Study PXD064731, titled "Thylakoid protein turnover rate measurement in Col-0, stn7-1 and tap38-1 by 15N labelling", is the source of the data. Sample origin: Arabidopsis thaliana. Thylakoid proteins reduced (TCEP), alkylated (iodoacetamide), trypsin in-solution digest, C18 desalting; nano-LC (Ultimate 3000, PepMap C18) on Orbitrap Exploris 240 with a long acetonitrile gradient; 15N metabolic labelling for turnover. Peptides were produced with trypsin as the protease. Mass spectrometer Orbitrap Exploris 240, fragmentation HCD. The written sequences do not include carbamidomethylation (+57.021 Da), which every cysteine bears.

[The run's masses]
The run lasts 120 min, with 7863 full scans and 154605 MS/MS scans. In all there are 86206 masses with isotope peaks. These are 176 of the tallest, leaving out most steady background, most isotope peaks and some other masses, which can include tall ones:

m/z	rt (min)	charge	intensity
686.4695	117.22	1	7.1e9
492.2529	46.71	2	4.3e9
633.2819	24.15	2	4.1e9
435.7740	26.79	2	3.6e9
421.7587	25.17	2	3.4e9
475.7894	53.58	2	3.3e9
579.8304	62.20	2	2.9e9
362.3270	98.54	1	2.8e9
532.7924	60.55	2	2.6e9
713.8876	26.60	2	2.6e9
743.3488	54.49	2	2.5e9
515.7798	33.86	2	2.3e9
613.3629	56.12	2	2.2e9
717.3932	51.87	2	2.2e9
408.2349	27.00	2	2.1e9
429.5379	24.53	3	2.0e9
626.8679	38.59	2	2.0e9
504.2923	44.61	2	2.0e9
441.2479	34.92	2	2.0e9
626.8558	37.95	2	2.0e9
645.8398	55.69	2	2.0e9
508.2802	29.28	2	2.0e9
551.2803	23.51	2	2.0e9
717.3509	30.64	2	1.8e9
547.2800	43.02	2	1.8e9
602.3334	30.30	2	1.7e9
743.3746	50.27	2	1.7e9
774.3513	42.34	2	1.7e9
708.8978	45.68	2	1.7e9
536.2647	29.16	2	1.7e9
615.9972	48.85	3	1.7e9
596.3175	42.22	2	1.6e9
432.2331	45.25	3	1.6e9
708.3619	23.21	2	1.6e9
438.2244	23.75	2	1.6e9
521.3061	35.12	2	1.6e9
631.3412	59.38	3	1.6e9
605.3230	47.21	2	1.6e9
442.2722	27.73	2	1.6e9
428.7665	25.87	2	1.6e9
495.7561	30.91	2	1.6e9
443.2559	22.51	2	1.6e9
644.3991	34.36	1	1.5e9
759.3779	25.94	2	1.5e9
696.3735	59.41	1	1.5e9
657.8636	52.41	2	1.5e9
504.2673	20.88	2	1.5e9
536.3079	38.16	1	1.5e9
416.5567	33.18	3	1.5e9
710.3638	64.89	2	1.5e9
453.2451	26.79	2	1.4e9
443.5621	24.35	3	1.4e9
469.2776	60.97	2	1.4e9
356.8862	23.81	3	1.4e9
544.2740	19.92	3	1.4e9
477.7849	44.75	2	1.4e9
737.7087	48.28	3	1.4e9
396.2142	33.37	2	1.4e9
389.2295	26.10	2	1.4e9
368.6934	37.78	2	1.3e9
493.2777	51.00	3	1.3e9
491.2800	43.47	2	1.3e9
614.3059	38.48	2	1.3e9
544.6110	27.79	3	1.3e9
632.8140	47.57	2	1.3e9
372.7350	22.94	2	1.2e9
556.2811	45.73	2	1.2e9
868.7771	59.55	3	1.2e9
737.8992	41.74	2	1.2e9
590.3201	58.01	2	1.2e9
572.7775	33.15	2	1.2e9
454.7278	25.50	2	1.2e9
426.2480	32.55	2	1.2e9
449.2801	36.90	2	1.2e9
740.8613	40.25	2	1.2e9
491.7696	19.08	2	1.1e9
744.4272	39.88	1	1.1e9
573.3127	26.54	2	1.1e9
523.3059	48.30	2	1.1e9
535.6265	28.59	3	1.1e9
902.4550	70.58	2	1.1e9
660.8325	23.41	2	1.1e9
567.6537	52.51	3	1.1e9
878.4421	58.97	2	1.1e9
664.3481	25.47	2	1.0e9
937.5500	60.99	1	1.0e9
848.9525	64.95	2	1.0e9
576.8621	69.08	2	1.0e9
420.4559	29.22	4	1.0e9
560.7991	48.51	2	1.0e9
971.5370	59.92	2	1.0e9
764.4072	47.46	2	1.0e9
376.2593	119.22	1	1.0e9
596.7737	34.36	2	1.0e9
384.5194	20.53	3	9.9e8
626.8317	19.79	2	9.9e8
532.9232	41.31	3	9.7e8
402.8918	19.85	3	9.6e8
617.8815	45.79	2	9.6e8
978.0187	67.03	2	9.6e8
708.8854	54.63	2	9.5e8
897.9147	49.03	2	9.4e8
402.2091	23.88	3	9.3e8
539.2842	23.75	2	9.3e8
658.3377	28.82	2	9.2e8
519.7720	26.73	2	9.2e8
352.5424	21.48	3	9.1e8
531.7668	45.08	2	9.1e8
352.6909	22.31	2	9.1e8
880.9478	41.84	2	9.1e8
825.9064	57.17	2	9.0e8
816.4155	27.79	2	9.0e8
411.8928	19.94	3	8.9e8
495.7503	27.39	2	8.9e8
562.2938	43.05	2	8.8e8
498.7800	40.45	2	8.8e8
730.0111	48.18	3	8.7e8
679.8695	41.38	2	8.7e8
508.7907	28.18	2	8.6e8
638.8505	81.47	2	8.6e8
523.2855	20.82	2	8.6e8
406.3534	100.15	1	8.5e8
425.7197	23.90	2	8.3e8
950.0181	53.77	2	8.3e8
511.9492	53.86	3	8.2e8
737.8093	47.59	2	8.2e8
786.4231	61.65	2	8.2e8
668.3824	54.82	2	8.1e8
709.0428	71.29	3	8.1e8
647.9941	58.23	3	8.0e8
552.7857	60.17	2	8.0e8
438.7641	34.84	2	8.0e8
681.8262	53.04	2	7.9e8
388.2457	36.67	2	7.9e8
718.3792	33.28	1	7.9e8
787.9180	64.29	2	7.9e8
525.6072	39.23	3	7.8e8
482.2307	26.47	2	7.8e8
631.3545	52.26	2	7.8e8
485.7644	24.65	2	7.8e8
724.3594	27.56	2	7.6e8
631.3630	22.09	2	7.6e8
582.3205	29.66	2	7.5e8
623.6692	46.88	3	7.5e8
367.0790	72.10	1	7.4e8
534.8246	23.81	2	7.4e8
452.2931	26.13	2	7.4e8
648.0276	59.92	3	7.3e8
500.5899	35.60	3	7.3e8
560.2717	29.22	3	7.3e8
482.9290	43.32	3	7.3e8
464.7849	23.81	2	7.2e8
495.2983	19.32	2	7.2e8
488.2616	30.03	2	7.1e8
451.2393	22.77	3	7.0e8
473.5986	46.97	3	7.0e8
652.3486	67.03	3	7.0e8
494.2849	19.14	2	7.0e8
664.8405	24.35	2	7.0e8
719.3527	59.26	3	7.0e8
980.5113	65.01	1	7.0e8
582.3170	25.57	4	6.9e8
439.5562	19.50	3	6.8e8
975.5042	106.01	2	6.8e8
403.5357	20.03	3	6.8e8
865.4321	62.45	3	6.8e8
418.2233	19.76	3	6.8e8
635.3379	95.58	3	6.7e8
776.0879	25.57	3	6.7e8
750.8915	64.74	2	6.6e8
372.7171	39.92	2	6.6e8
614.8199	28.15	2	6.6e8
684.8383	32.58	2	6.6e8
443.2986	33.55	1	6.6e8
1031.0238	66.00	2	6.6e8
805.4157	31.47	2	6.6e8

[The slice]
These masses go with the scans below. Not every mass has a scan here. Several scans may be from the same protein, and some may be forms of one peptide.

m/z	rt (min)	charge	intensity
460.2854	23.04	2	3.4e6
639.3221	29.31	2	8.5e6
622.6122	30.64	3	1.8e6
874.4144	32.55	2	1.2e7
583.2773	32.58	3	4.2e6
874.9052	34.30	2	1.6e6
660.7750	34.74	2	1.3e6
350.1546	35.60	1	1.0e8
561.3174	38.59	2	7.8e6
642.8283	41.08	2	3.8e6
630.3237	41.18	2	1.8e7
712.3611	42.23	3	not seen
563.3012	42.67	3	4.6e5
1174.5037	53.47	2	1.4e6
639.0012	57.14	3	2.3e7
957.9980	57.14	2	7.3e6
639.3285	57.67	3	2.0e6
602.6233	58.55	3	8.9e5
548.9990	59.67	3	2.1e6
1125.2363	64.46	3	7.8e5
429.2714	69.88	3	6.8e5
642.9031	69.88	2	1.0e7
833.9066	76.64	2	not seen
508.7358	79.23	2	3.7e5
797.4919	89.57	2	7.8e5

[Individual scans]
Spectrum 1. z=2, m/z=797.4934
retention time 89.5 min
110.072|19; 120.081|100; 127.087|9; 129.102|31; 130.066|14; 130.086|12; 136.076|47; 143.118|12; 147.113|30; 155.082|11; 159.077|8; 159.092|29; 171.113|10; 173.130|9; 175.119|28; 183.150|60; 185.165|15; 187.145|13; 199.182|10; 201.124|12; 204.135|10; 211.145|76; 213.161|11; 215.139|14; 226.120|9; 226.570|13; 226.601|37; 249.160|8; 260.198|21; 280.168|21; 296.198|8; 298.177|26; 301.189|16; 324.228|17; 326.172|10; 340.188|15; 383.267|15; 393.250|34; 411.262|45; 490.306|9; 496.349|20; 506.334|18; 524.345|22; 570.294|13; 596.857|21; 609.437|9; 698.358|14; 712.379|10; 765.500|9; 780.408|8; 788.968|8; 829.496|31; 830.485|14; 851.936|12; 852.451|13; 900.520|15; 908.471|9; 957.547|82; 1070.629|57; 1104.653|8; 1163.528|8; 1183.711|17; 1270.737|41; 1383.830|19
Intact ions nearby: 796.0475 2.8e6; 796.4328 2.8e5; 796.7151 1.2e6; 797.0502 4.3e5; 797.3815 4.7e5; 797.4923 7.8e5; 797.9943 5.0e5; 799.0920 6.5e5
What each peak is:
* 129.10 = y_1-H2O+
* 130.09 = y_1-NH3+
* 143.12 = internal-IG-CO
* 147.11 = y_1+
* 171.11 = internal-IG
* 173.13 = internal-LS-CO
* 183.15 = a_2+
* 185.17 = internal-VL-CO
* 201.12 = internal-LS
* 211.15 = b_2+
* 213.16 = internal-VL
* 226.12 = internal-GAP
* 260.20 = y_2+
* 280.17 = internal-PLS-H2O
* 298.18 = internal-PLS
* 324.23 = b_3+
* 340.19 = internal-PLE
* 383.27 = a_4+
* 393.25 = b_4-H2O+
* 411.26 = b_4+
* 490.31 = y_4+
* 496.35 = a_5+
* 506.33 = b_5-H2O+
* 524.35 = b_5+
* 570.29 = internal-PLEMV
* 788.97 = prec-NH3++
* 900.52 = y_8+
* 957.55 = y_9+
* 1070.63 = y_10+
* 1183.71 = y_11+
* 1270.74 = y_12+
* 1383.83 = y_13+
Proposed peptides:
  LPLSLIGAPLEMVLK	very strong
From: NAD(P)-binding Rossmann-fold superfamily protein (At5g15910, Q949S7)

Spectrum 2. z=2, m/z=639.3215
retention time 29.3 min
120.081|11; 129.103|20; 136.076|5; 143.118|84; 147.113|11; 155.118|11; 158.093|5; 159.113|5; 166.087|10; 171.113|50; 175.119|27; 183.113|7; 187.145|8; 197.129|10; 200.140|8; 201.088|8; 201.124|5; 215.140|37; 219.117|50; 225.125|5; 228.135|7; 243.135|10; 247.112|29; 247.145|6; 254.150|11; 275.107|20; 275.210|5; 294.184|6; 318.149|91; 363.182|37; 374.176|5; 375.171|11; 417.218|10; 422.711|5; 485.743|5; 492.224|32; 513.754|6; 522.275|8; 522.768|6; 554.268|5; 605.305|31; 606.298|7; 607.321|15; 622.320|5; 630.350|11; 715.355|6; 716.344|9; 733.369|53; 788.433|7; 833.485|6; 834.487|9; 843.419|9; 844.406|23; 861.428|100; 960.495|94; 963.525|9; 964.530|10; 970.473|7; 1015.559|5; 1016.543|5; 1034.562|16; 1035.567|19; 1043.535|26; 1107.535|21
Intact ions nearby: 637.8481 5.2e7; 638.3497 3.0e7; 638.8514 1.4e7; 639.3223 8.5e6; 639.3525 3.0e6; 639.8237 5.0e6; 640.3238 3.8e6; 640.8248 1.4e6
What each peak is:
* 143.12 = a_2+
* 158.09 = y_1-NH3+
* 171.11 = b_2+
* 175.12 = y_1+
* 200.14 = internal-VQ-CO
* 215.14 = internal-IE-CO
* 219.12 = internal-VM[Oxidation]-CO
* 225.13 = internal-IE-H2O
* 228.14 = internal-VQ
* 243.14 = internal-IE
* 247.11 = internal-VM[Oxidation]
* 254.15 = b_3-CH4SO+
* 318.15 = b_3+
* 363.18 = y_3+
* 375.17 = internal-M[Oxidation]VQ
* 417.22 = b_4+
* 492.22 = y_4+
* 554.27 = y_9++
* 605.31 = y_5+
* 607.32 = prec-CH4SO++
* 715.36 = y_6-H2O+
* 716.34 = y_6-NH3+
* 733.37 = y_6+
* 843.42 = y_7-H2O+
* 844.41 = y_7-NH3+
* 861.43 = y_7+
* 960.50 = y_8+
* 1043.54 = y_9-CH4SO+
* 1107.54 = y_9+
Proposed peptides:
  AVM[Oxidation]VQQIEGMR	very strong
From: Photosynthetic NDH subunit of subcomplex B 4, chloroplastic (PNSB4, Q8RXS1)

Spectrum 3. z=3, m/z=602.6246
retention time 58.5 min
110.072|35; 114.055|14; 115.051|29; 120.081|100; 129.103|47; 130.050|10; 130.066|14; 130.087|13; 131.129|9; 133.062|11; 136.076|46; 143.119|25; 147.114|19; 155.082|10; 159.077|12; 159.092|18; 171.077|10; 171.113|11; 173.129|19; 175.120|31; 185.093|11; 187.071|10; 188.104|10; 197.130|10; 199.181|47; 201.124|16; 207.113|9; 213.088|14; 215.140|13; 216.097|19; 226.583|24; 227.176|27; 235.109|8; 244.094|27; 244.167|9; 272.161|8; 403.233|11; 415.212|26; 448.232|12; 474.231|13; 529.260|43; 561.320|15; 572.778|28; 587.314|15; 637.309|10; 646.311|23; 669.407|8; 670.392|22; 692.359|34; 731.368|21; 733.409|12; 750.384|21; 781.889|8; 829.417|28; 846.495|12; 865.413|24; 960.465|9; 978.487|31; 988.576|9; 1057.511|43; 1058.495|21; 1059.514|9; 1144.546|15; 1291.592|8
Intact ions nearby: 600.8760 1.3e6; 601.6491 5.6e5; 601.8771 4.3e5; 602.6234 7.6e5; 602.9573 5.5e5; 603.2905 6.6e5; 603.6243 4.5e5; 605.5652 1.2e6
What each peak is:
* 110.07 = H immonium
* 115.05 = b_2+
* 120.08 = F immonium
* 143.12 = internal-GI-CO
* 159.08 = internal-TG
* 171.11 = internal-GI
* 175.12 = y_1+
* 185.09 = internal-SP
* 187.07 = internal-GE
* 207.11 = internal-FS-CO
* 216.10 = a_3+
* 235.11 = internal-FS
* 244.09 = b_3+
* 272.16 = internal-TGI
* 415.21 = y_6++
* 448.23 = y_3+
* 529.26 = y_8++
* 561.32 = y_4+
* 572.78 = y_9++
* 637.31 = y_10-H2O++
* 646.31 = y_10++
* 692.36 = y_5+
* 731.37 = y_12++
* 781.89 = y_13++
* 829.42 = y_6+
* 960.47 = y_7+
* 1057.51 = y_8+
* 1144.55 = y_9+
Proposed peptides:
  GGETGIFSPMHMILCR	very strong
From: 24-methylenesterol C-methyltransferase 2 (SMT2, Q39227) (or a close relative)
Likely co-fragmented peptide: LLLDYLSPDR [z=2] - b_2+ 227.18, y_4+ 474.23, y_5+ 587.31, y_6+ 750.38, y_7+ 865.41, y_8+ 978.49

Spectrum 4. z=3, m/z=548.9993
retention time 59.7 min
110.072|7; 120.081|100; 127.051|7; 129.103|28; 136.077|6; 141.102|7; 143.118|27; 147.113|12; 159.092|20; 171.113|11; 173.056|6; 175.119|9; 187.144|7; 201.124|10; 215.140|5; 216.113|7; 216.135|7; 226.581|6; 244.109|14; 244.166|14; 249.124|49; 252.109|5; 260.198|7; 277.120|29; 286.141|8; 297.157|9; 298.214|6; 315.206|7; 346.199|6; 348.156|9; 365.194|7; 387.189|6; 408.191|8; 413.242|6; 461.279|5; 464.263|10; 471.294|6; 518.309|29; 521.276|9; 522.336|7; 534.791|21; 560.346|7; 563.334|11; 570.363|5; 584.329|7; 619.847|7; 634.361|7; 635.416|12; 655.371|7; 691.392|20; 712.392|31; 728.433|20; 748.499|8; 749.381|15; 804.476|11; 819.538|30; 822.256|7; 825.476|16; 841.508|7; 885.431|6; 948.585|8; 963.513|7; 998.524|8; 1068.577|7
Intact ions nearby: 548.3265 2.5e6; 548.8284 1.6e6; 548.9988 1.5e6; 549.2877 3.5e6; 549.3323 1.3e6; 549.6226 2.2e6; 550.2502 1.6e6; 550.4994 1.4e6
What each peak is:
* 110.07 = H immonium
* 129.10 = y_1-H2O+
* 147.11 = y_1+
* 244.17 = y_2+
* 252.11 = b_2+
* 315.21 = y_3+
* 346.20 = b_6++
* 365.19 = b_3+
* 464.26 = b_4+
* 471.29 = y_5+
* 563.33 = b_5+
* 570.36 = y_6+
* 691.39 = b_6+
* 728.43 = y_8+
* 804.48 = b_7+
Proposed peptides:
  NHIVVQILSAVGVAPK	very strong
From: 24-methylenesterol C-methyltransferase 2 (SMT2, Q39227)
Likely co-fragmented peptide: FEAIIYVLK [z=2] - y_2+ 260.20, b_2+ 277.12, b_3+ 348.16, y_5+ 635.42, y_6+ 748.50, y_7+ 819.54, y_8+ 948.59

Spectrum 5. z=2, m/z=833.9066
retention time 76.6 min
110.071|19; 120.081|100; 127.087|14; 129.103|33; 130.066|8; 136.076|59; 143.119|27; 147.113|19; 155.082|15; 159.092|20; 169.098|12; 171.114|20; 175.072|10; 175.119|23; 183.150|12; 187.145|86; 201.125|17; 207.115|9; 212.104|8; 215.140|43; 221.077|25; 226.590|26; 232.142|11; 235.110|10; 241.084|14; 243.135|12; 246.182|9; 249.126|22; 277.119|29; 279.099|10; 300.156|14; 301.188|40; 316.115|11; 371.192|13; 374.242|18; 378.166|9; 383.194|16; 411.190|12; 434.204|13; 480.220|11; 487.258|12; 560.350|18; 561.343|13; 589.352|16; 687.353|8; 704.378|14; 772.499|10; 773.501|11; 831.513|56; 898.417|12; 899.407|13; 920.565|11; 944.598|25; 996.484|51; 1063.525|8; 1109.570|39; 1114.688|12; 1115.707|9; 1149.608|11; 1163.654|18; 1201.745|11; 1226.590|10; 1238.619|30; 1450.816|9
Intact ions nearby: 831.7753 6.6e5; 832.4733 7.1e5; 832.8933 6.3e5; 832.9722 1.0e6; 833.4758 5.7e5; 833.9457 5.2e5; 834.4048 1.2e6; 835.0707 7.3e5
What each peak is:
* 136.08 = Y immonium
* 175.12 = y_1+
* 232.14 = y_2+
* 241.08 = b_2-H2O+
* 300.16 = internal-EGL
* 316.12 = b_3+
* 411.19 = b_4-H2O+
* 589.35 = y_5+
* 687.35 = y_6-NH3+
* 704.38 = y_6+
* 996.48 = y_8+
* 1109.57 = y_9+
* 1238.62 = y_10+
Proposed peptides:
  EEGLELYEDMILGR	very strong
From: Pyruvate dehydrogenase E1 component subunit alpha (AT9943_LOCUS7, A0A7G2DRX4)

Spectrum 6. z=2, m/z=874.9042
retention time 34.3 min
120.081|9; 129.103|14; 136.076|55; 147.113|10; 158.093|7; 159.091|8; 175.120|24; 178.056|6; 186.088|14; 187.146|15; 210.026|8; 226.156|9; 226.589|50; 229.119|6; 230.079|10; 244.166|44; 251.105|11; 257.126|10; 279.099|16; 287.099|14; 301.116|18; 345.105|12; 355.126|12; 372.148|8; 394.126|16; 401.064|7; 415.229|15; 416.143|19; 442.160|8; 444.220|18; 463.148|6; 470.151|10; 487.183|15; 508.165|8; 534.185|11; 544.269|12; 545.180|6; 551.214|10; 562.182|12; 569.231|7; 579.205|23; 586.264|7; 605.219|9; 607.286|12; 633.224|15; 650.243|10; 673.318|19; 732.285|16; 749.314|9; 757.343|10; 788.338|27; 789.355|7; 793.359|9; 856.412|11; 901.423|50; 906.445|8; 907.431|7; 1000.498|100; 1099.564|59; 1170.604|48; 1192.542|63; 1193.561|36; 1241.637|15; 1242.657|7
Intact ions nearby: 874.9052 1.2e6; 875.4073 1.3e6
What each peak is:
* 129.10 = y_1-H2O+
* 136.08 = Y immonium
* 147.11 = y_1+
* 158.09 = internal-NA-CO
* 186.09 = internal-NA
* 226.16 = y_2-H2O+
* 229.12 = internal-ID
* 230.08 = internal-DN
* 244.17 = y_2+
* 251.11 = a_2+
* 257.13 = internal-NAA
* 279.10 = b_2+
* 301.12 = internal-DNA
* 345.11 = internal-DDN
* 394.13 = b_3+
* 415.23 = y_4+
* 416.14 = internal-DDNA
* 508.17 = b_4+
* 544.27 = y_5+
* 551.21 = a_5+
* 562.18 = b_5-NH3+
* 579.21 = b_5+
* 633.22 = b_6-NH3+
* 650.24 = b_6+
* 673.32 = y_6+
* 732.29 = b_7-NH3+
* 749.31 = b_7+
* 788.34 = y_7+
* 793.36 = y_15++
* 901.42 = y_8+
* 1000.50 = y_9+
* 1099.56 = y_10+
* 1170.60 = y_11+
* 1241.64 = y_12+
Proposed peptides:
  YDDNAAVVIDQ[Deamidated]EGNPK	very strong
From: Large ribosomal subunit protein uL14c (rpl14, P56792)

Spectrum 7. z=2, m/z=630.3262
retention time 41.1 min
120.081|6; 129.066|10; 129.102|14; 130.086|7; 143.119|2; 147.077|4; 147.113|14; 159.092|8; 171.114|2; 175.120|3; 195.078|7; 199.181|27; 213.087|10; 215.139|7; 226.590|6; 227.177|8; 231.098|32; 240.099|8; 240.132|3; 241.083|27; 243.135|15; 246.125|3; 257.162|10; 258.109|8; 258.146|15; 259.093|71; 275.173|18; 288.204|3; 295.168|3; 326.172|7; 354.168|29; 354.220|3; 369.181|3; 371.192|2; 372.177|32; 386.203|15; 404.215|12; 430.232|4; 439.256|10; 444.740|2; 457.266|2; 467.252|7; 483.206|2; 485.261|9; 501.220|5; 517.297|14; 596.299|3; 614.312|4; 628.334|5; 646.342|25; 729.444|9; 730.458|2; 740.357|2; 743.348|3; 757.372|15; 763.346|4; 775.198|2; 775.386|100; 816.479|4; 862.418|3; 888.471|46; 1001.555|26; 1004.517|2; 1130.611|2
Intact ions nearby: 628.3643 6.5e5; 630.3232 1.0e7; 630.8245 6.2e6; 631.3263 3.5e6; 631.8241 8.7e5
What each peak is:
* 129.10 = y_1-H2O+
* 130.09 = y_1-NH3+
* 147.11 = y_1+
* 199.18 = internal-LI-CO
* 215.14 = internal-EL-CO
* 227.18 = internal-LI
* 231.10 = a_2+
* 240.10 = internal-EQ-H2O
* 241.08 = b_2-H2O+
* 243.14 = internal-EL
* 257.16 = y_2-H2O+
* 258.11 = internal-EQ
* 258.15 = y_2-NH3+
* 259.09 = b_2+
* 275.17 = y_2+
* 354.17 = b_3-H2O+
* 371.19 = internal-IEQ
* 372.18 = b_3+
* 386.20 = y_3-H2O+
* 404.22 = y_3+
* 444.74 = y_7++
* 457.27 = a_4+
* 467.25 = b_4-H2O+
* 485.26 = b_4+
* 501.22 = internal-EEIE
* 517.30 = y_4+
* 596.30 = b_5-H2O+
* 628.33 = y_5-H2O+
* 646.34 = y_5+
* 743.35 = b_6+
* 757.37 = y_6-H2O+
* 775.39 = y_6+
* 888.47 = y_7+
* 1001.56 = y_8+
Proposed peptides:
  EELIEEIEQK	very strong
From: Photosynthetic NDH subunit of subcomplex B 4, chloroplastic (PNSB4, Q8RXS1)

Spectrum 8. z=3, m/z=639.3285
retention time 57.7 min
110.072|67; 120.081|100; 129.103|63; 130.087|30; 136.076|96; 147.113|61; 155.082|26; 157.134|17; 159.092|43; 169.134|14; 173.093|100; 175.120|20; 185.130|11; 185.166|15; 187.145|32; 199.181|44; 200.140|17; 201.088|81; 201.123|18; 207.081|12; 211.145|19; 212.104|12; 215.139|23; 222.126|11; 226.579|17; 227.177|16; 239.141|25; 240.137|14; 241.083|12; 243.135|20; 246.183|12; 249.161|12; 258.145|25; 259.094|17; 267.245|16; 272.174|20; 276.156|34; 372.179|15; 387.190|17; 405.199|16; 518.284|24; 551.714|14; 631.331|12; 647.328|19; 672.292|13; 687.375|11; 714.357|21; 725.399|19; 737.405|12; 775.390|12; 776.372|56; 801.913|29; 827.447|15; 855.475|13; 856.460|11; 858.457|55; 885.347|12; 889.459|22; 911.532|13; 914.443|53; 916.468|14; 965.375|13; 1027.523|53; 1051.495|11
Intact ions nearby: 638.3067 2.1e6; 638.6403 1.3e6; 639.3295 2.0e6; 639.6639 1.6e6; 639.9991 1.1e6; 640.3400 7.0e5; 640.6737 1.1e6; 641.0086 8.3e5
What each peak is:
* 129.10 = y_1-H2O+
* 130.09 = y_1-NH3+
* 147.11 = y_1+
* 159.09 = W immonium
* 173.09 = a_2+
* 201.09 = b_2+
* 258.15 = y_2-H2O+
* 276.16 = y_2+
* 372.18 = internal-EEL
* 387.19 = y_3-H2O+
* 405.20 = y_3+
* 518.28 = y_4+
* 647.33 = y_5+
* 776.37 = y_6+
* 801.91 = y_12++
* 858.46 = y_13++
* 889.46 = y_7+
* 914.44 = b_7+
* 1027.52 = b_8+
Proposed peptides:
  AELWREELIEEIEQ[Deamidated]K	very strong
From: Photosynthetic NDH subunit of subcomplex B 4, chloroplastic (PNSB4, Q8RXS1)

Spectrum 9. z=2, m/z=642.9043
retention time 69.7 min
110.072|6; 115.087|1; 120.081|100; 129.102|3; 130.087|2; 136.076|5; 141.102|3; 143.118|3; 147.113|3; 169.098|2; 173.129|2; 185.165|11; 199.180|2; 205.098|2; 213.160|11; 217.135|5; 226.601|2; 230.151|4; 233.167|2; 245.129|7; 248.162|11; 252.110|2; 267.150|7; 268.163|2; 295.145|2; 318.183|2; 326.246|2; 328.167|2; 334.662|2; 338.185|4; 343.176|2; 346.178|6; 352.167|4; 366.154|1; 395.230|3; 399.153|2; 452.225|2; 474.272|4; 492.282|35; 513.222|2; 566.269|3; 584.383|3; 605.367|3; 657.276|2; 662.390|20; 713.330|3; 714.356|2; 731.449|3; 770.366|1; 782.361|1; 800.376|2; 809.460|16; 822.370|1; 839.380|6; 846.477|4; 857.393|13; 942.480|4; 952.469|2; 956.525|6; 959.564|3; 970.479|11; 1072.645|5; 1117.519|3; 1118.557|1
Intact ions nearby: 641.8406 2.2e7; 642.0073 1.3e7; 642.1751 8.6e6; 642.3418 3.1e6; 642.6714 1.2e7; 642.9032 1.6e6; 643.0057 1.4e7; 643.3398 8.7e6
What each peak is:
* 120.08 = F immonium
* 129.10 = y_1-H2O+
* 130.09 = y_1-NH3+
* 147.11 = y_1+
* 185.17 = a_2+
* 213.16 = b_2+
* 326.25 = b_3+
* 584.38 = y_6+
* 731.45 = y_7+
* 846.48 = y_8+
* 959.56 = y_9+
* 1072.65 = y_10+
Proposed peptides:
  IVLLDFPVAAVK	very strong
From: Stress-response A/B barrel domain-containing protein At5g22580 (At5g22580, Q9FK81)
Likely co-fragmented peptide: TVHNNFSGLFFGLPFTK [z=3] - y_2+ 248.16, b_3+ 338.19, y_3+ 395.23, b_4+ 452.23, y_4+ 492.28, b_5+ 566.27, y_5+ 605.37, y_6+ 662.39, b_7+ 800.38, y_7+ 809.46, b_8+ 857.39, y_8+ 956.53, b_9+ 970.48

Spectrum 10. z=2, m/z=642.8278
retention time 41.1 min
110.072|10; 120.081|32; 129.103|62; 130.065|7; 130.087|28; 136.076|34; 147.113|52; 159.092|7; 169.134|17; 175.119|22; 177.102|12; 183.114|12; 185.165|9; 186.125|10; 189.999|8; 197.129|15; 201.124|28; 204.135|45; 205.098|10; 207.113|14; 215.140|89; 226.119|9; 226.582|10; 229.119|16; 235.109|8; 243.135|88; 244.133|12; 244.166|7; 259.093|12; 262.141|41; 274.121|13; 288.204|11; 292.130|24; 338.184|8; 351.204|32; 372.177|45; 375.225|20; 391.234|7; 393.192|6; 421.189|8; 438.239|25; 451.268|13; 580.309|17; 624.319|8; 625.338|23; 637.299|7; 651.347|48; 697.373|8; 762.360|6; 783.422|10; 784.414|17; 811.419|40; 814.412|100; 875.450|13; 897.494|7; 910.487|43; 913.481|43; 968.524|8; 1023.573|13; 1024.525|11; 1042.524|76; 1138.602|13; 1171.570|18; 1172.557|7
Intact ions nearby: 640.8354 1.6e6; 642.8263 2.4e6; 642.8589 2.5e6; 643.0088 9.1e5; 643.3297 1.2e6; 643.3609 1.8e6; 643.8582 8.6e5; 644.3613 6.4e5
What each peak is:
* 136.08 = Y immonium
* 175.12 = y_1+
* 201.12 = internal-EV-CO
* 207.11 = internal-YA-CO
* 215.14 = a_2+
* 229.12 = internal-EV
* 235.11 = internal-YA
* 243.14 = b_2+
* 259.09 = internal-EE
* 338.18 = y_2+
* 372.18 = b_3+
* 451.27 = y_3+
* 580.31 = y_4+
* 651.35 = y_5+
* 814.41 = y_6+
* 913.48 = y_7+
* 1042.52 = y_8+
* 1171.57 = y_9+
Proposed peptides:
  LEEVYAEIYR	very strong
From: 24-methylenesterol C-methyltransferase 2 (SMT2, Q39227)
Likely co-fragmented peptide: MGLSDKDIVALSGGHTLGR [z=3] - y_7+ 697.37, y_8+ 784.41, y_9+ 897.49, y_10+ 968.52

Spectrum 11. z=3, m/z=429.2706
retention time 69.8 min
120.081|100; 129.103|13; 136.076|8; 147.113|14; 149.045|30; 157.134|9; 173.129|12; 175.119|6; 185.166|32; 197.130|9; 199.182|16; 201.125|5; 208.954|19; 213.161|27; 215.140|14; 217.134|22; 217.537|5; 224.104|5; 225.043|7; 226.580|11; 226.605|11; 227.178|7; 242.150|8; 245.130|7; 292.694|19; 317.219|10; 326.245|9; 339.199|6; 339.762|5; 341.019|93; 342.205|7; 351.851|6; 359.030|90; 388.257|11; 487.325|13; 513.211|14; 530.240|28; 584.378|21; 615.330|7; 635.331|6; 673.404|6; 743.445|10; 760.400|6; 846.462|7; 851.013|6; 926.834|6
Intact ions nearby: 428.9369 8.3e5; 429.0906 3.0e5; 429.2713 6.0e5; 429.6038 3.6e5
What each peak is:
* 120.08 = F immonium
* 129.10 = y_1-H2O+
* 147.11 = y_1+
* 185.17 = a_2+
* 213.16 = b_2+
* 242.15 = internal-VAA
* 292.69 = y_6++
* 317.22 = y_3+
* 326.25 = b_3+
* 342.21 = internal-LLD
* 388.26 = y_4+
* 487.33 = y_5+
* 584.38 = y_6+
Proposed peptides:
  IVLLDFPVAAVK isolated at M+1	very strong
From: Stress-response A/B barrel domain-containing protein At5g22580 (At5g22580, Q9FK81)

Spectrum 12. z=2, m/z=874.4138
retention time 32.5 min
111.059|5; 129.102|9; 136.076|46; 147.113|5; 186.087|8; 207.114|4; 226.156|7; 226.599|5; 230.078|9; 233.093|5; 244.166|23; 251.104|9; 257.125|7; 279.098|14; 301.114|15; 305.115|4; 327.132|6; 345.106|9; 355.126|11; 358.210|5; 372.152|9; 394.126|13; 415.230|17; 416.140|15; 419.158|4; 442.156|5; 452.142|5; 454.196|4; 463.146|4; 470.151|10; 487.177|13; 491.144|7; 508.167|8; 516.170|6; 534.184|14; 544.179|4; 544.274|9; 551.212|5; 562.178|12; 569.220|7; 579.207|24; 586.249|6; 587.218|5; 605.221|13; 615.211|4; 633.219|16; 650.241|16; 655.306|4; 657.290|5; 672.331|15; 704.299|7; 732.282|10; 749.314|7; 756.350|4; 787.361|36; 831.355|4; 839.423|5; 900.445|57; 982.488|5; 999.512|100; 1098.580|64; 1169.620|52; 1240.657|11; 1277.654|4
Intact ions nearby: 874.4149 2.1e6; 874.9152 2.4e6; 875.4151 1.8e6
Relative to scan 6, this peptide measures about 0.98 Da lighter. The peaks in common include scan 6's b_4+, b_5+, b_6+, b_7+, y_1+, y_2+, y_4+ and y_5+. Moved by the same mass: that scan's y_6+ to 672.33, y_7+ to 787.36, y_8+ to 900.45, y_9+ to 999.51, y_10+ to 1098.58.
What each peak is:
* 129.10 = y_1-H2O+
* 136.08 = Y immonium
* 147.11 = y_1+
* 186.09 = internal-NA
* 226.16 = y_2-H2O+
* 230.08 = internal-DN
* 244.17 = y_2+
* 251.10 = a_2+
* 257.13 = internal-NAA
* 279.10 = b_2+
* 301.11 = internal-DNA
* 345.11 = internal-DDN
* 358.21 = y_3+
* 372.15 = internal-DNAA
* 394.13 = b_3+
* 415.23 = y_4+
* 416.14 = internal-DDNA
* 491.14 = b_4-NH3+
* 508.17 = b_4+
* 544.27 = y_5+
* 551.21 = a_5+
* 562.18 = b_5-NH3+
* 579.21 = b_5+
* 633.22 = b_6-NH3+
* 650.24 = b_6+
* 655.31 = y_6-NH3+
* 672.33 = y_6+
* 732.28 = b_7-NH3+
* 749.31 = b_7+
* 787.36 = y_7+
* 831.36 = b_8-NH3+
* 900.45 = y_8+
* 982.49 = y_9-NH3+
* 999.51 = y_9+
* 1098.58 = y_10+
* 1169.62 = y_11+
* 1240.66 = y_12+
Proposed peptides:
  YDDNAAVVIDQEGNPK	very strong
From: Large ribosomal subunit protein uL14c (rpl14, P56792)

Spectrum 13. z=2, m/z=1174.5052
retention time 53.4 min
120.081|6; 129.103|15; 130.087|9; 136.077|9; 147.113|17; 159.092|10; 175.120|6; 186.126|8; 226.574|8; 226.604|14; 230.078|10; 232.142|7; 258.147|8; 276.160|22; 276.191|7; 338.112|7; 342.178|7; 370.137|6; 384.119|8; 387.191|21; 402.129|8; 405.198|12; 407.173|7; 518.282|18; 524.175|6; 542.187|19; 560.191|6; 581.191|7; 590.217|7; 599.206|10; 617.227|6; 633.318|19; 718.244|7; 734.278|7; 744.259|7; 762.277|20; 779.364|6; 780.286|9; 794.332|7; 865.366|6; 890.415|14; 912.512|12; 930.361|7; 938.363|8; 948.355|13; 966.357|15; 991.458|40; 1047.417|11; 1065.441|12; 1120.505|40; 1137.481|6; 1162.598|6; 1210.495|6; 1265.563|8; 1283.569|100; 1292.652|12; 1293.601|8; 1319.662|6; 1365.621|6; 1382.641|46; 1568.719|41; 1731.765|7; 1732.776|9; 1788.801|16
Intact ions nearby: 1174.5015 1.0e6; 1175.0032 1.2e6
What each peak is:
* 129.10 = y_1-H2O+
* 130.09 = y_1-NH3+
* 136.08 = Y immonium
* 147.11 = y_1+
* 159.09 = W immonium
* 230.08 = b_3+
* 258.15 = y_2-H2O+
* 276.16 = y_2+
* 384.12 = b_5-H2O+
* 387.19 = y_3-H2O+
* 402.13 = b_5+
* 405.20 = y_3+
* 407.17 = internal-GYW
* 518.28 = y_4+
* 542.19 = b_7-H2O+
* 560.19 = b_7+
* 599.21 = b_8-H2O+
* 617.23 = b_8+
* 633.32 = y_5+
* 762.28 = b_9-H2O+
* 780.29 = b_9+
* 890.42 = y_7+
* 938.36 = a_10+
* 948.36 = b_10-H2O+
* 966.36 = b_10+
* 991.46 = y_8+
* 1047.42 = b_11-H2O+
* 1065.44 = b_11+
* 1120.51 = y_9+
* 1137.48 = y_20-NH3++
* 1210.50 = b_12-H2O+
* 1265.56 = y_10-H2O+
* 1283.57 = y_10+
* 1365.62 = y_11-NH3+
* 1382.64 = y_11+
* 1568.72 = y_12+
* 1731.77 = y_13+
* 1732.78 = y_13+ iso1
* 1788.80 = y_14+
Proposed peptides:
  GDGGDGTGYWVYETQEDIEEK	very strong
From: Photosynthetic NDH subunit of subcomplex B 4, chloroplastic (PNSB4, Q8RXS1)

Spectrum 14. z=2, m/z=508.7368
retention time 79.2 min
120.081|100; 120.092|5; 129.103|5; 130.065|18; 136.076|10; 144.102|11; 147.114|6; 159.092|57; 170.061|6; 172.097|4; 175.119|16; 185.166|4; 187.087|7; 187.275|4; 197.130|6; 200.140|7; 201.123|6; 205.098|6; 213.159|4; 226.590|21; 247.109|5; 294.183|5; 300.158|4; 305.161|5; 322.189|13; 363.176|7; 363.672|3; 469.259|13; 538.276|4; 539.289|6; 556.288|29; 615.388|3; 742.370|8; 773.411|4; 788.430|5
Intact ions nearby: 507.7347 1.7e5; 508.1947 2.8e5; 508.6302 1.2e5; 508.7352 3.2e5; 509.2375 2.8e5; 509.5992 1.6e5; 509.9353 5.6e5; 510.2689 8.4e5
What each peak is:
* 120.08 = F immonium
* 136.08 = Y immonium
* 159.09 = W immonium
* 175.12 = y_1+
* 247.11 = a_2+
* 305.16 = y_2-NH3+
* 322.19 = y_2+
* 363.18 = y_5-NH3++
* 469.26 = y_3+
* 538.28 = y_4-H2O+
* 556.29 = y_4+
* 742.37 = y_5+
Proposed peptides:
  [Gln->pyro-Glu]-QYWSFFR	very strong
From: 24-methylenesterol C-methyltransferase 2 (SMT2, Q39227) (or a close relative)

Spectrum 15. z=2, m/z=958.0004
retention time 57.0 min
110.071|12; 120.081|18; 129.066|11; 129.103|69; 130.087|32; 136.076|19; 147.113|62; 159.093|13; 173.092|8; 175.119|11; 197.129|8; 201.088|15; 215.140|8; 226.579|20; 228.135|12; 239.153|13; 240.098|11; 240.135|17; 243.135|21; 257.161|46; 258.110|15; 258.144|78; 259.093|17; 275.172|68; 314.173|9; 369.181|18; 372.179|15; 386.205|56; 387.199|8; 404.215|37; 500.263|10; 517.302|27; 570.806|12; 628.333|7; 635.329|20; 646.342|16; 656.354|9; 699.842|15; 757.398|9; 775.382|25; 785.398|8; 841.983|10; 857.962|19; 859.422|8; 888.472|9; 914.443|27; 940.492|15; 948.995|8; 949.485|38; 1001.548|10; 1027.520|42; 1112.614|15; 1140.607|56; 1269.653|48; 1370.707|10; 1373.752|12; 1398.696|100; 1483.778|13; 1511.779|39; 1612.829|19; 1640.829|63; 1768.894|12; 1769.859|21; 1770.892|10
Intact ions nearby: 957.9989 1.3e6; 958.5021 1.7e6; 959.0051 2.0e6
Relative to scan 8, the neutral mass is about 0.98 Da lighter. The peaks in common include that scan's b_2+, b_7+, b_8+ and y_1+. Shifted by that mass: that scan's y_2+ to 275.17, y_3+ to 404.22, y_4+ to 517.30, y_5+ to 646.34, y_6+ to 775.38.
What each peak is:
* 129.10 = y_1-H2O+
* 130.09 = y_1-NH3+
* 147.11 = y_1+
* 159.09 = W immonium
* 173.09 = a_2+
* 201.09 = b_2+
* 215.14 = internal-EL-CO
* 240.10 = internal-EQ-H2O
* 243.14 = internal-EL
* 257.16 = y_2-H2O+
* 258.11 = internal-EQ
* 258.14 = y_2-NH3+
* 259.09 = internal-EE
* 275.17 = y_2+
* 314.17 = b_3+
* 372.18 = internal-EEL
* 386.21 = y_3-H2O+
* 404.22 = y_3+
* 517.30 = y_4+
* 570.81 = b_9++
* 628.33 = y_5-H2O+
* 635.33 = b_10++
* 646.34 = y_5+
* 656.35 = b_5+
* 699.84 = b_11++
* 757.40 = a_6+
* 775.38 = y_6+
* 785.40 = b_6+
* 857.96 = y_13++
* 888.47 = y_7+
* 914.44 = b_7+
* 949.00 = prec-H2O++
* 949.49 = prec-NH3++
* 1001.55 = y_8+
* 1027.52 = b_8+
* 1112.61 = a_9+
* 1140.61 = b_9+
* 1269.65 = b_10+
* 1370.71 = a_11+
* 1398.70 = b_11+
* 1483.78 = a_12+
* 1511.78 = b_12+
* 1612.83 = a_13+
* 1640.83 = b_13+
* 1768.89 = b_14+
Proposed peptides:
  AELWREELIEEIEQK	very strong
From: Photosynthetic NDH subunit of subcomplex B 4, chloroplastic (PNSB4, Q8RXS1)

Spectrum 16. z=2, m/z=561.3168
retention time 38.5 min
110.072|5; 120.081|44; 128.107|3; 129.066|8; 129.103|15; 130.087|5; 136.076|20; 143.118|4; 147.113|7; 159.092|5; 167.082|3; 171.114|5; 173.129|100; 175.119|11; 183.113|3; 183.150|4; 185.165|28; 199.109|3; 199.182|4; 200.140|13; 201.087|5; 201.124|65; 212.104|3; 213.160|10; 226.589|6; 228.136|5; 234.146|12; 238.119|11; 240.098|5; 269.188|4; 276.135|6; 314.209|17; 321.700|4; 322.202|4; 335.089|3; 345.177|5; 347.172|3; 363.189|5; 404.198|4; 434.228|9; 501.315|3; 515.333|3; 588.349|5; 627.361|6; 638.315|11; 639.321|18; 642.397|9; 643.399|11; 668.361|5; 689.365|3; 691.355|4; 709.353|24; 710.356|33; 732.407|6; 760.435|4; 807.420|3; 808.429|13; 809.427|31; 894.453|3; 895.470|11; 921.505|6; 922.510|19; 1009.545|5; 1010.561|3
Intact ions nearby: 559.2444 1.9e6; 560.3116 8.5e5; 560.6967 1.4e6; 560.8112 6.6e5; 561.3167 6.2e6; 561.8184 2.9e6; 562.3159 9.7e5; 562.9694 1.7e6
What each peak is:
* 120.08 = F immonium
* 129.07 = internal-AG
* 129.10 = y_1-H2O+
* 130.09 = y_1-NH3+
* 143.12 = internal-VA-CO
* 147.11 = y_1+
* 171.11 = internal-VA
* 173.13 = a_2+
* 183.11 = b_2-H2O+
* 185.17 = internal-IV-CO
* 201.09 = internal-AE
* 201.12 = b_2+
* 213.16 = internal-IV
* 228.14 = internal-VAG
* 234.15 = y_2+
* 276.14 = internal-AGF
* 314.21 = b_3+
* 345.18 = y_3-H2O+
* 347.17 = internal-AGFA
* 363.19 = y_3+
* 434.23 = y_4+
* 638.32 = y_6+
* 709.35 = y_7+
* 808.43 = y_8+
* 921.51 = y_9+
Proposed peptides:
  SIIVAGFAESK	very strong
From: Peptidyl-prolyl cis-trans isomerase CYP38, chloroplastic (CYP38, Q9SSA5)

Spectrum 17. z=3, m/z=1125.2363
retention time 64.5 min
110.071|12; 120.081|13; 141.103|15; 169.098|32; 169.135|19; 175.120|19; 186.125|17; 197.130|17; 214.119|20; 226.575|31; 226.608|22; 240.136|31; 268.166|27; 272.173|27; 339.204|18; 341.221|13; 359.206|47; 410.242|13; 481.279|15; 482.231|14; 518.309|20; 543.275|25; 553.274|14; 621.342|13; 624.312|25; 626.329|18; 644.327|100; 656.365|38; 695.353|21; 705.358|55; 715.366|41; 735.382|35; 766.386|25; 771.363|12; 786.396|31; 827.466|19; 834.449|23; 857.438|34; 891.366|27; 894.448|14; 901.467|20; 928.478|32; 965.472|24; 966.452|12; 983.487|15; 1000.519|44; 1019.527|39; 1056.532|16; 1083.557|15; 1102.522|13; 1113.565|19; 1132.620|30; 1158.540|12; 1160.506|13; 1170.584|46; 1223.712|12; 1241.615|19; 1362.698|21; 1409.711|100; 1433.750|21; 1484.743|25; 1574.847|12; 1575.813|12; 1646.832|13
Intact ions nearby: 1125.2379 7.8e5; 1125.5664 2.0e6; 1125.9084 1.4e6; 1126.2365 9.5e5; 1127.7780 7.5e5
What each peak is:
* 141.10 = internal-AP-CO
* 169.10 = internal-AP
* 169.14 = internal-PV-CO
* 186.13 = a_2+
* 197.13 = internal-PV
* 214.12 = b_2+
* 240.14 = internal-AAP
* 268.17 = internal-APV
* 339.20 = internal-APVA
* 410.24 = internal-PVAAA
* 481.28 = internal-PVAAAA
* 543.28 = b_5+
* 644.33 = y_6+
* 656.37 = b_6+
* 705.36 = y_17++
* 715.37 = y_7+
* 786.40 = y_8+
* 857.44 = y_9+
* 928.48 = y_10+
* 983.49 = b_9-NH3+
* 1000.52 = b_9+
* 1056.53 = y_12+
* 1113.57 = y_13+
* 1170.58 = y_14+
* 1241.62 = y_15+
* 1409.71 = y_17+
* 1484.74 = b_17+
Proposed peptides:
  NVTDLIMNVGAGGGGGAPVAAAAPAAGGGAAAAAPAAEEK	strong
From: Pyruvate dehydrogenase E1 component subunit alpha (AT9943_LOCUS7, A0A7G2DRX4)

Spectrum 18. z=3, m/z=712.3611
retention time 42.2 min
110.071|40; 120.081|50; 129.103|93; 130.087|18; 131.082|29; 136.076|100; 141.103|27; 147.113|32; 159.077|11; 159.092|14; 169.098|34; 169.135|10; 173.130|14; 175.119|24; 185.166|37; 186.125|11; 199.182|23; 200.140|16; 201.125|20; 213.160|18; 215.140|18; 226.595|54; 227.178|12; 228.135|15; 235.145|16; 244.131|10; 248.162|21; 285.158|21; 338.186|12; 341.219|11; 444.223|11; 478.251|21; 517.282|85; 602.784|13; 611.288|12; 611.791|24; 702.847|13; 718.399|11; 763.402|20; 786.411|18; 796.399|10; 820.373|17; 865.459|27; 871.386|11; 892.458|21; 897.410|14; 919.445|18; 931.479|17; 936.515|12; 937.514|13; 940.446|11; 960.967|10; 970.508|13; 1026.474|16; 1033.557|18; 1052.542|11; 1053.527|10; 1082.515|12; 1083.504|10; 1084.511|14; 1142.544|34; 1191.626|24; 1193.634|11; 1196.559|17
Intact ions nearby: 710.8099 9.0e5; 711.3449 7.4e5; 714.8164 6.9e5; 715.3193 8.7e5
What each peak is:
* 129.10 = y_1-H2O+
* 130.09 = y_1-NH3+
* 136.08 = Y immonium
* 147.11 = y_1+
* 159.09 = W immonium
* 185.17 = a_2+
* 213.16 = b_2+
* 478.25 = y_4+
* 702.85 = y_11++
* 763.40 = y_6+
* 892.46 = b_8+
* 960.97 = y_16++
* 1142.54 = y_9+
Proposed peptides:
  VLKPGSM[Oxidation]YVSYEWVTTEK isolated at M+2	moderate
  VLKP[Oxidation]GSMYVSYEWVTTEK isolated at M+2	very weak
From: 24-methylenesterol C-methyltransferase 2 (SMT2, Q39227), if the peptide is right

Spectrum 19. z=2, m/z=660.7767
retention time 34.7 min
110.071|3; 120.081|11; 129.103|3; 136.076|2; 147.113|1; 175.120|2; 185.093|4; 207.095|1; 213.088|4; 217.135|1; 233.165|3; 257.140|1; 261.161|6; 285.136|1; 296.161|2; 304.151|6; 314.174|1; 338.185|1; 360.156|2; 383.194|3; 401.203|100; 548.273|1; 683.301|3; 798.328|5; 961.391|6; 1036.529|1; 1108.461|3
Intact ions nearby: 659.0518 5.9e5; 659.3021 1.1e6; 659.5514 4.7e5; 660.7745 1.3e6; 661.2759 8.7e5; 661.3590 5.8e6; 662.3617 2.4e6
What each peak is:
* 120.08 = F immonium
* 136.08 = Y immonium
* 175.12 = y_1+
* 185.09 = a_2+
* 213.09 = b_2+
* 338.19 = y_2+
* 360.16 = b_3+
* 683.30 = y_5+
* 798.33 = y_6+
* 961.39 = y_7+
* 1108.46 = y_8+
Proposed peptides:
  DPFYDSEEYR	very strong
From: Photosynthetic NDH subunit of subcomplex B 4, chloroplastic (PNSB4, Q8RXS1)

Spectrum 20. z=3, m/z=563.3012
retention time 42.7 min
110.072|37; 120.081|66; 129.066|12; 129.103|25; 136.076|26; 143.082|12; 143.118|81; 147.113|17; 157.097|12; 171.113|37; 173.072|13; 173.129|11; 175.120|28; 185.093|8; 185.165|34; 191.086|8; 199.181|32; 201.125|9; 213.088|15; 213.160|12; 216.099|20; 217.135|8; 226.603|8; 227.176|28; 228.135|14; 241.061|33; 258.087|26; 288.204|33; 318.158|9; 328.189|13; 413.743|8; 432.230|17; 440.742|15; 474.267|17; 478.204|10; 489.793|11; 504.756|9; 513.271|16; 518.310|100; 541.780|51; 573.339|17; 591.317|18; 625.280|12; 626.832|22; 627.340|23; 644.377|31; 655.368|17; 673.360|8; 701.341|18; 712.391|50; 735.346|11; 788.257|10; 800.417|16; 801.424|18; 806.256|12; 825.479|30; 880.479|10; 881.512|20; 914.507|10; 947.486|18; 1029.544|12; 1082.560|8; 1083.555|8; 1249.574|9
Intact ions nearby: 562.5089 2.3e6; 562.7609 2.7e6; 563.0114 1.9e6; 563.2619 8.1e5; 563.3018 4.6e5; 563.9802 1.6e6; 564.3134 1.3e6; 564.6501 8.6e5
What each peak is:
* 110.07 = H immonium
* 129.10 = y_1-H2O+
* 136.08 = Y immonium
* 147.11 = y_1+
* 199.18 = a_2+
* 227.18 = b_2+
* 625.28 = y_12++
* 701.34 = y_6+
* 800.42 = y_7+
* 1249.57 = y_12+
Proposed peptides:
  ILVLGGN[Deamidated]GYVGSHICK	weak
From: NAD(P)-binding Rossmann-fold superfamily protein (At5g15910, Q949S7), if the peptide is right

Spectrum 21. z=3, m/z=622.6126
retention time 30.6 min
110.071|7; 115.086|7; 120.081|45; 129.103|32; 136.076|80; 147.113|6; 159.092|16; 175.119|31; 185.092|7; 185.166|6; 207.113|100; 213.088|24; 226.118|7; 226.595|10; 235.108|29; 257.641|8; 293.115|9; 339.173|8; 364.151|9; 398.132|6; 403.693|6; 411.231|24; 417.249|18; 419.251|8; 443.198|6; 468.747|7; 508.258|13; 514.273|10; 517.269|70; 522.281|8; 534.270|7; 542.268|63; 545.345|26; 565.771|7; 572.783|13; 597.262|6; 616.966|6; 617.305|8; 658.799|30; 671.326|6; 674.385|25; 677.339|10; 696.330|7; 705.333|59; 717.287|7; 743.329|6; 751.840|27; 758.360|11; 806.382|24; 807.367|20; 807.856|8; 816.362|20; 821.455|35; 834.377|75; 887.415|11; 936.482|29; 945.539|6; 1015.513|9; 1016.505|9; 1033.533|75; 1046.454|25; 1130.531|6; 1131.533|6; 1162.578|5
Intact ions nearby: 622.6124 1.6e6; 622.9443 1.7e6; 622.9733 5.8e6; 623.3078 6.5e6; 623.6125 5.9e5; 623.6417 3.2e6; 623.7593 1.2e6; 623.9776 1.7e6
What each peak is:
* 110.07 = H immonium
* 120.08 = F immonium
* 159.09 = W immonium
* 175.12 = y_1+
* 207.11 = a_2+
* 235.11 = b_2+
* 364.15 = b_3+
* 419.25 = y_3+
* 508.26 = y_8++
* 534.27 = y_4+
* 565.77 = y_9++
* 658.80 = y_11++
* 671.33 = y_5+
* 743.33 = y_12-NH3++
* 751.84 = y_12++
* 758.36 = y_6+
* 807.37 = y_13-H2O++
* 807.86 = y_13-NH3++
* 816.36 = y_13++
* 887.42 = y_7+
* 1015.51 = y_8+
* 1130.53 = y_9+
* 1131.53 = y_9+ iso1
Proposed peptides:
  SFEWGEDKESHDMLR	very strong
From: Stress-response A/B barrel domain-containing protein At5g22580 (At5g22580, Q9FK81)
Likely co-fragmented peptide: NRDGVYEPDFEKLER [z=3] - y_3+ 417.25, b_4+ 443.20, b_5+ 542.27, y_4+ 545.35, y_5+ 674.39, b_6+ 705.33, y_6+ 821.46, b_7+ 834.38, y_7+ 936.48, y_8+ 1033.53, b_9+ 1046.45, y_9+ 1162.58

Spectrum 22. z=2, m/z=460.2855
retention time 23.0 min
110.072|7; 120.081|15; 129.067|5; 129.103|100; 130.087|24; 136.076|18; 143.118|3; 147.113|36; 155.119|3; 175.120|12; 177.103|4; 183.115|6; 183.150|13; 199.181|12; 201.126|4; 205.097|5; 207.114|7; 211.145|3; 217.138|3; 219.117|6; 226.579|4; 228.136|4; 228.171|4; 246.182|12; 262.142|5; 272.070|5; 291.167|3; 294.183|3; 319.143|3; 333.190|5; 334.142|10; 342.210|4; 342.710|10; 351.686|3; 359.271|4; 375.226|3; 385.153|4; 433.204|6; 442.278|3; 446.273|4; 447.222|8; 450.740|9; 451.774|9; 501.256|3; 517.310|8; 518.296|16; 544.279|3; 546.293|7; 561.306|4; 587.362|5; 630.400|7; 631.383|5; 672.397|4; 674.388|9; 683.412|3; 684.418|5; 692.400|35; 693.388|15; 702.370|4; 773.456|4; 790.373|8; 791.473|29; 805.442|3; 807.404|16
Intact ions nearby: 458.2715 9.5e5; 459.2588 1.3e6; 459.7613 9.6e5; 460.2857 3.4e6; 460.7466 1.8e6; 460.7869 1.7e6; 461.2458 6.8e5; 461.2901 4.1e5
What each peak is:
* 120.08 = F immonium
* 129.10 = y_1-H2O+
* 130.09 = y_1-NH3+
* 147.11 = y_1+
* 211.15 = b_2-NH3+
* 228.17 = b_2+
* 246.18 = y_2+
* 334.14 = internal-GFE
* 359.27 = y_3+
* 447.22 = internal-GFEI
* 451.77 = prec-NH3++
* 544.28 = b_5-NH3+
* 561.31 = b_5+
* 674.39 = b_6+
* 692.40 = y_6+
* 773.46 = b_7+
* 791.47 = y_7+
Proposed peptides:
  KVGFEIVK	very strong
From: 24-methylenesterol C-methyltransferase 2 (SMT2, Q39227)

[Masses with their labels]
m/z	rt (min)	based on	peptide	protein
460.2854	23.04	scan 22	KVGFEIVK	SMT2
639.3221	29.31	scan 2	AVM[Oxidation]VQQIEGMR	PNSB4
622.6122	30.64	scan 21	SFEWGEDKESHDMLR	At5g22580
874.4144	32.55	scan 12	YDDNAAVVIDQEGNPK	rpl14
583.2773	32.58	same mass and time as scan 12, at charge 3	YDDNAAVVIDQEGNPK	rpl14
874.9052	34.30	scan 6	YDDNAAVVIDQ[Deamidated]EGNPK	rpl14
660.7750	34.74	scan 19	DPFYDSEEYR	PNSB4
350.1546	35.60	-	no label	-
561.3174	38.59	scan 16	SIIVAGFAESK	CYP38
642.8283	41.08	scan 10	LEEVYAEIYR	SMT2
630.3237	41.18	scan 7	EELIEEIEQK	PNSB4
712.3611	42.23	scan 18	VLKPGSM[Oxidation]YVSYEWVTTEK isolated at M+2 (uncertain)	SMT2, if the peptide is right
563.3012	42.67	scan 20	ILVLGGN[Deamidated]GYVGSHICK (uncertain)	NAD(P)-binding Rossmann-fold superfamily protein (Q949S7), if the peptide is right
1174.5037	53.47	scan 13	GDGGDGTGYWVYETQEDIEEK	PNSB4
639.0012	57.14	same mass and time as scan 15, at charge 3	AELWREELIEEIEQK	PNSB4
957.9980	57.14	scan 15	AELWREELIEEIEQK	PNSB4
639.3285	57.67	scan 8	AELWREELIEEIEQ[Deamidated]K	PNSB4
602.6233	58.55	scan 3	GGETGIFSPMHMILCR	SMT2 (or a close relative)
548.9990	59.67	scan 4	NHIVVQILSAVGVAPK	SMT2
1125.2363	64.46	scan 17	NVTDLIMNVGAGGGGGAPVAAAAPAAGGGAAAAAPAAEEK	Pyruvate dehydrogenase E1 component subunit alpha (A0A7G2DRX4)
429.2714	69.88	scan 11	IVLLDFPVAAVK isolated at M+1	At5g22580
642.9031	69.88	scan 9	IVLLDFPVAAVK	At5g22580
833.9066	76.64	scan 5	EEGLELYEDMILGR	Pyruvate dehydrogenase E1 component subunit alpha (A0A7G2DRX4)
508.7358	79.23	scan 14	[Gln->pyro-Glu]-QYWSFFR	SMT2 (or a close relative)
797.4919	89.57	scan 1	LPLSLIGAPLEMVLK	NAD(P)-binding Rossmann-fold superfamily protein (Q949S7)

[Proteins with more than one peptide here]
- Scans 2, 7, 8, 13, 15 and 19: 5 peptides of Photosynthetic NDH subunit of subcomplex B 4, chloroplastic (PNSB4, Q8RXS1). These scans cover residues 66-76, 115-145 and 148-162 of its 175 residues.
- Scans 3, 4, 10, 14 and 22: 5 peptides of 24-methylenesterol C-methyltransferase 2 (SMT2, Q39227). These scans cover residues 53-59, 207-216, 270-277, 303-318 and 337-352 of its 361 residues. 2 of the peptides could also come from a close relative. Scan 18 may belong here too.
- Scans 5 and 17: 2 peptides of Pyruvate dehydrogenase E1 component subunit alpha (AT9943_LOCUS7, A0A7G2DRX4). These scans cover residues 55-94 and 192-205 of its 835 residues.
- Scans 9, 11 and 21: 2 peptides of Stress-response A/B barrel domain-containing protein At5g22580 (At5g22580, Q9FK81). These scans cover residues 39-53 and 93-104 of its 111 residues.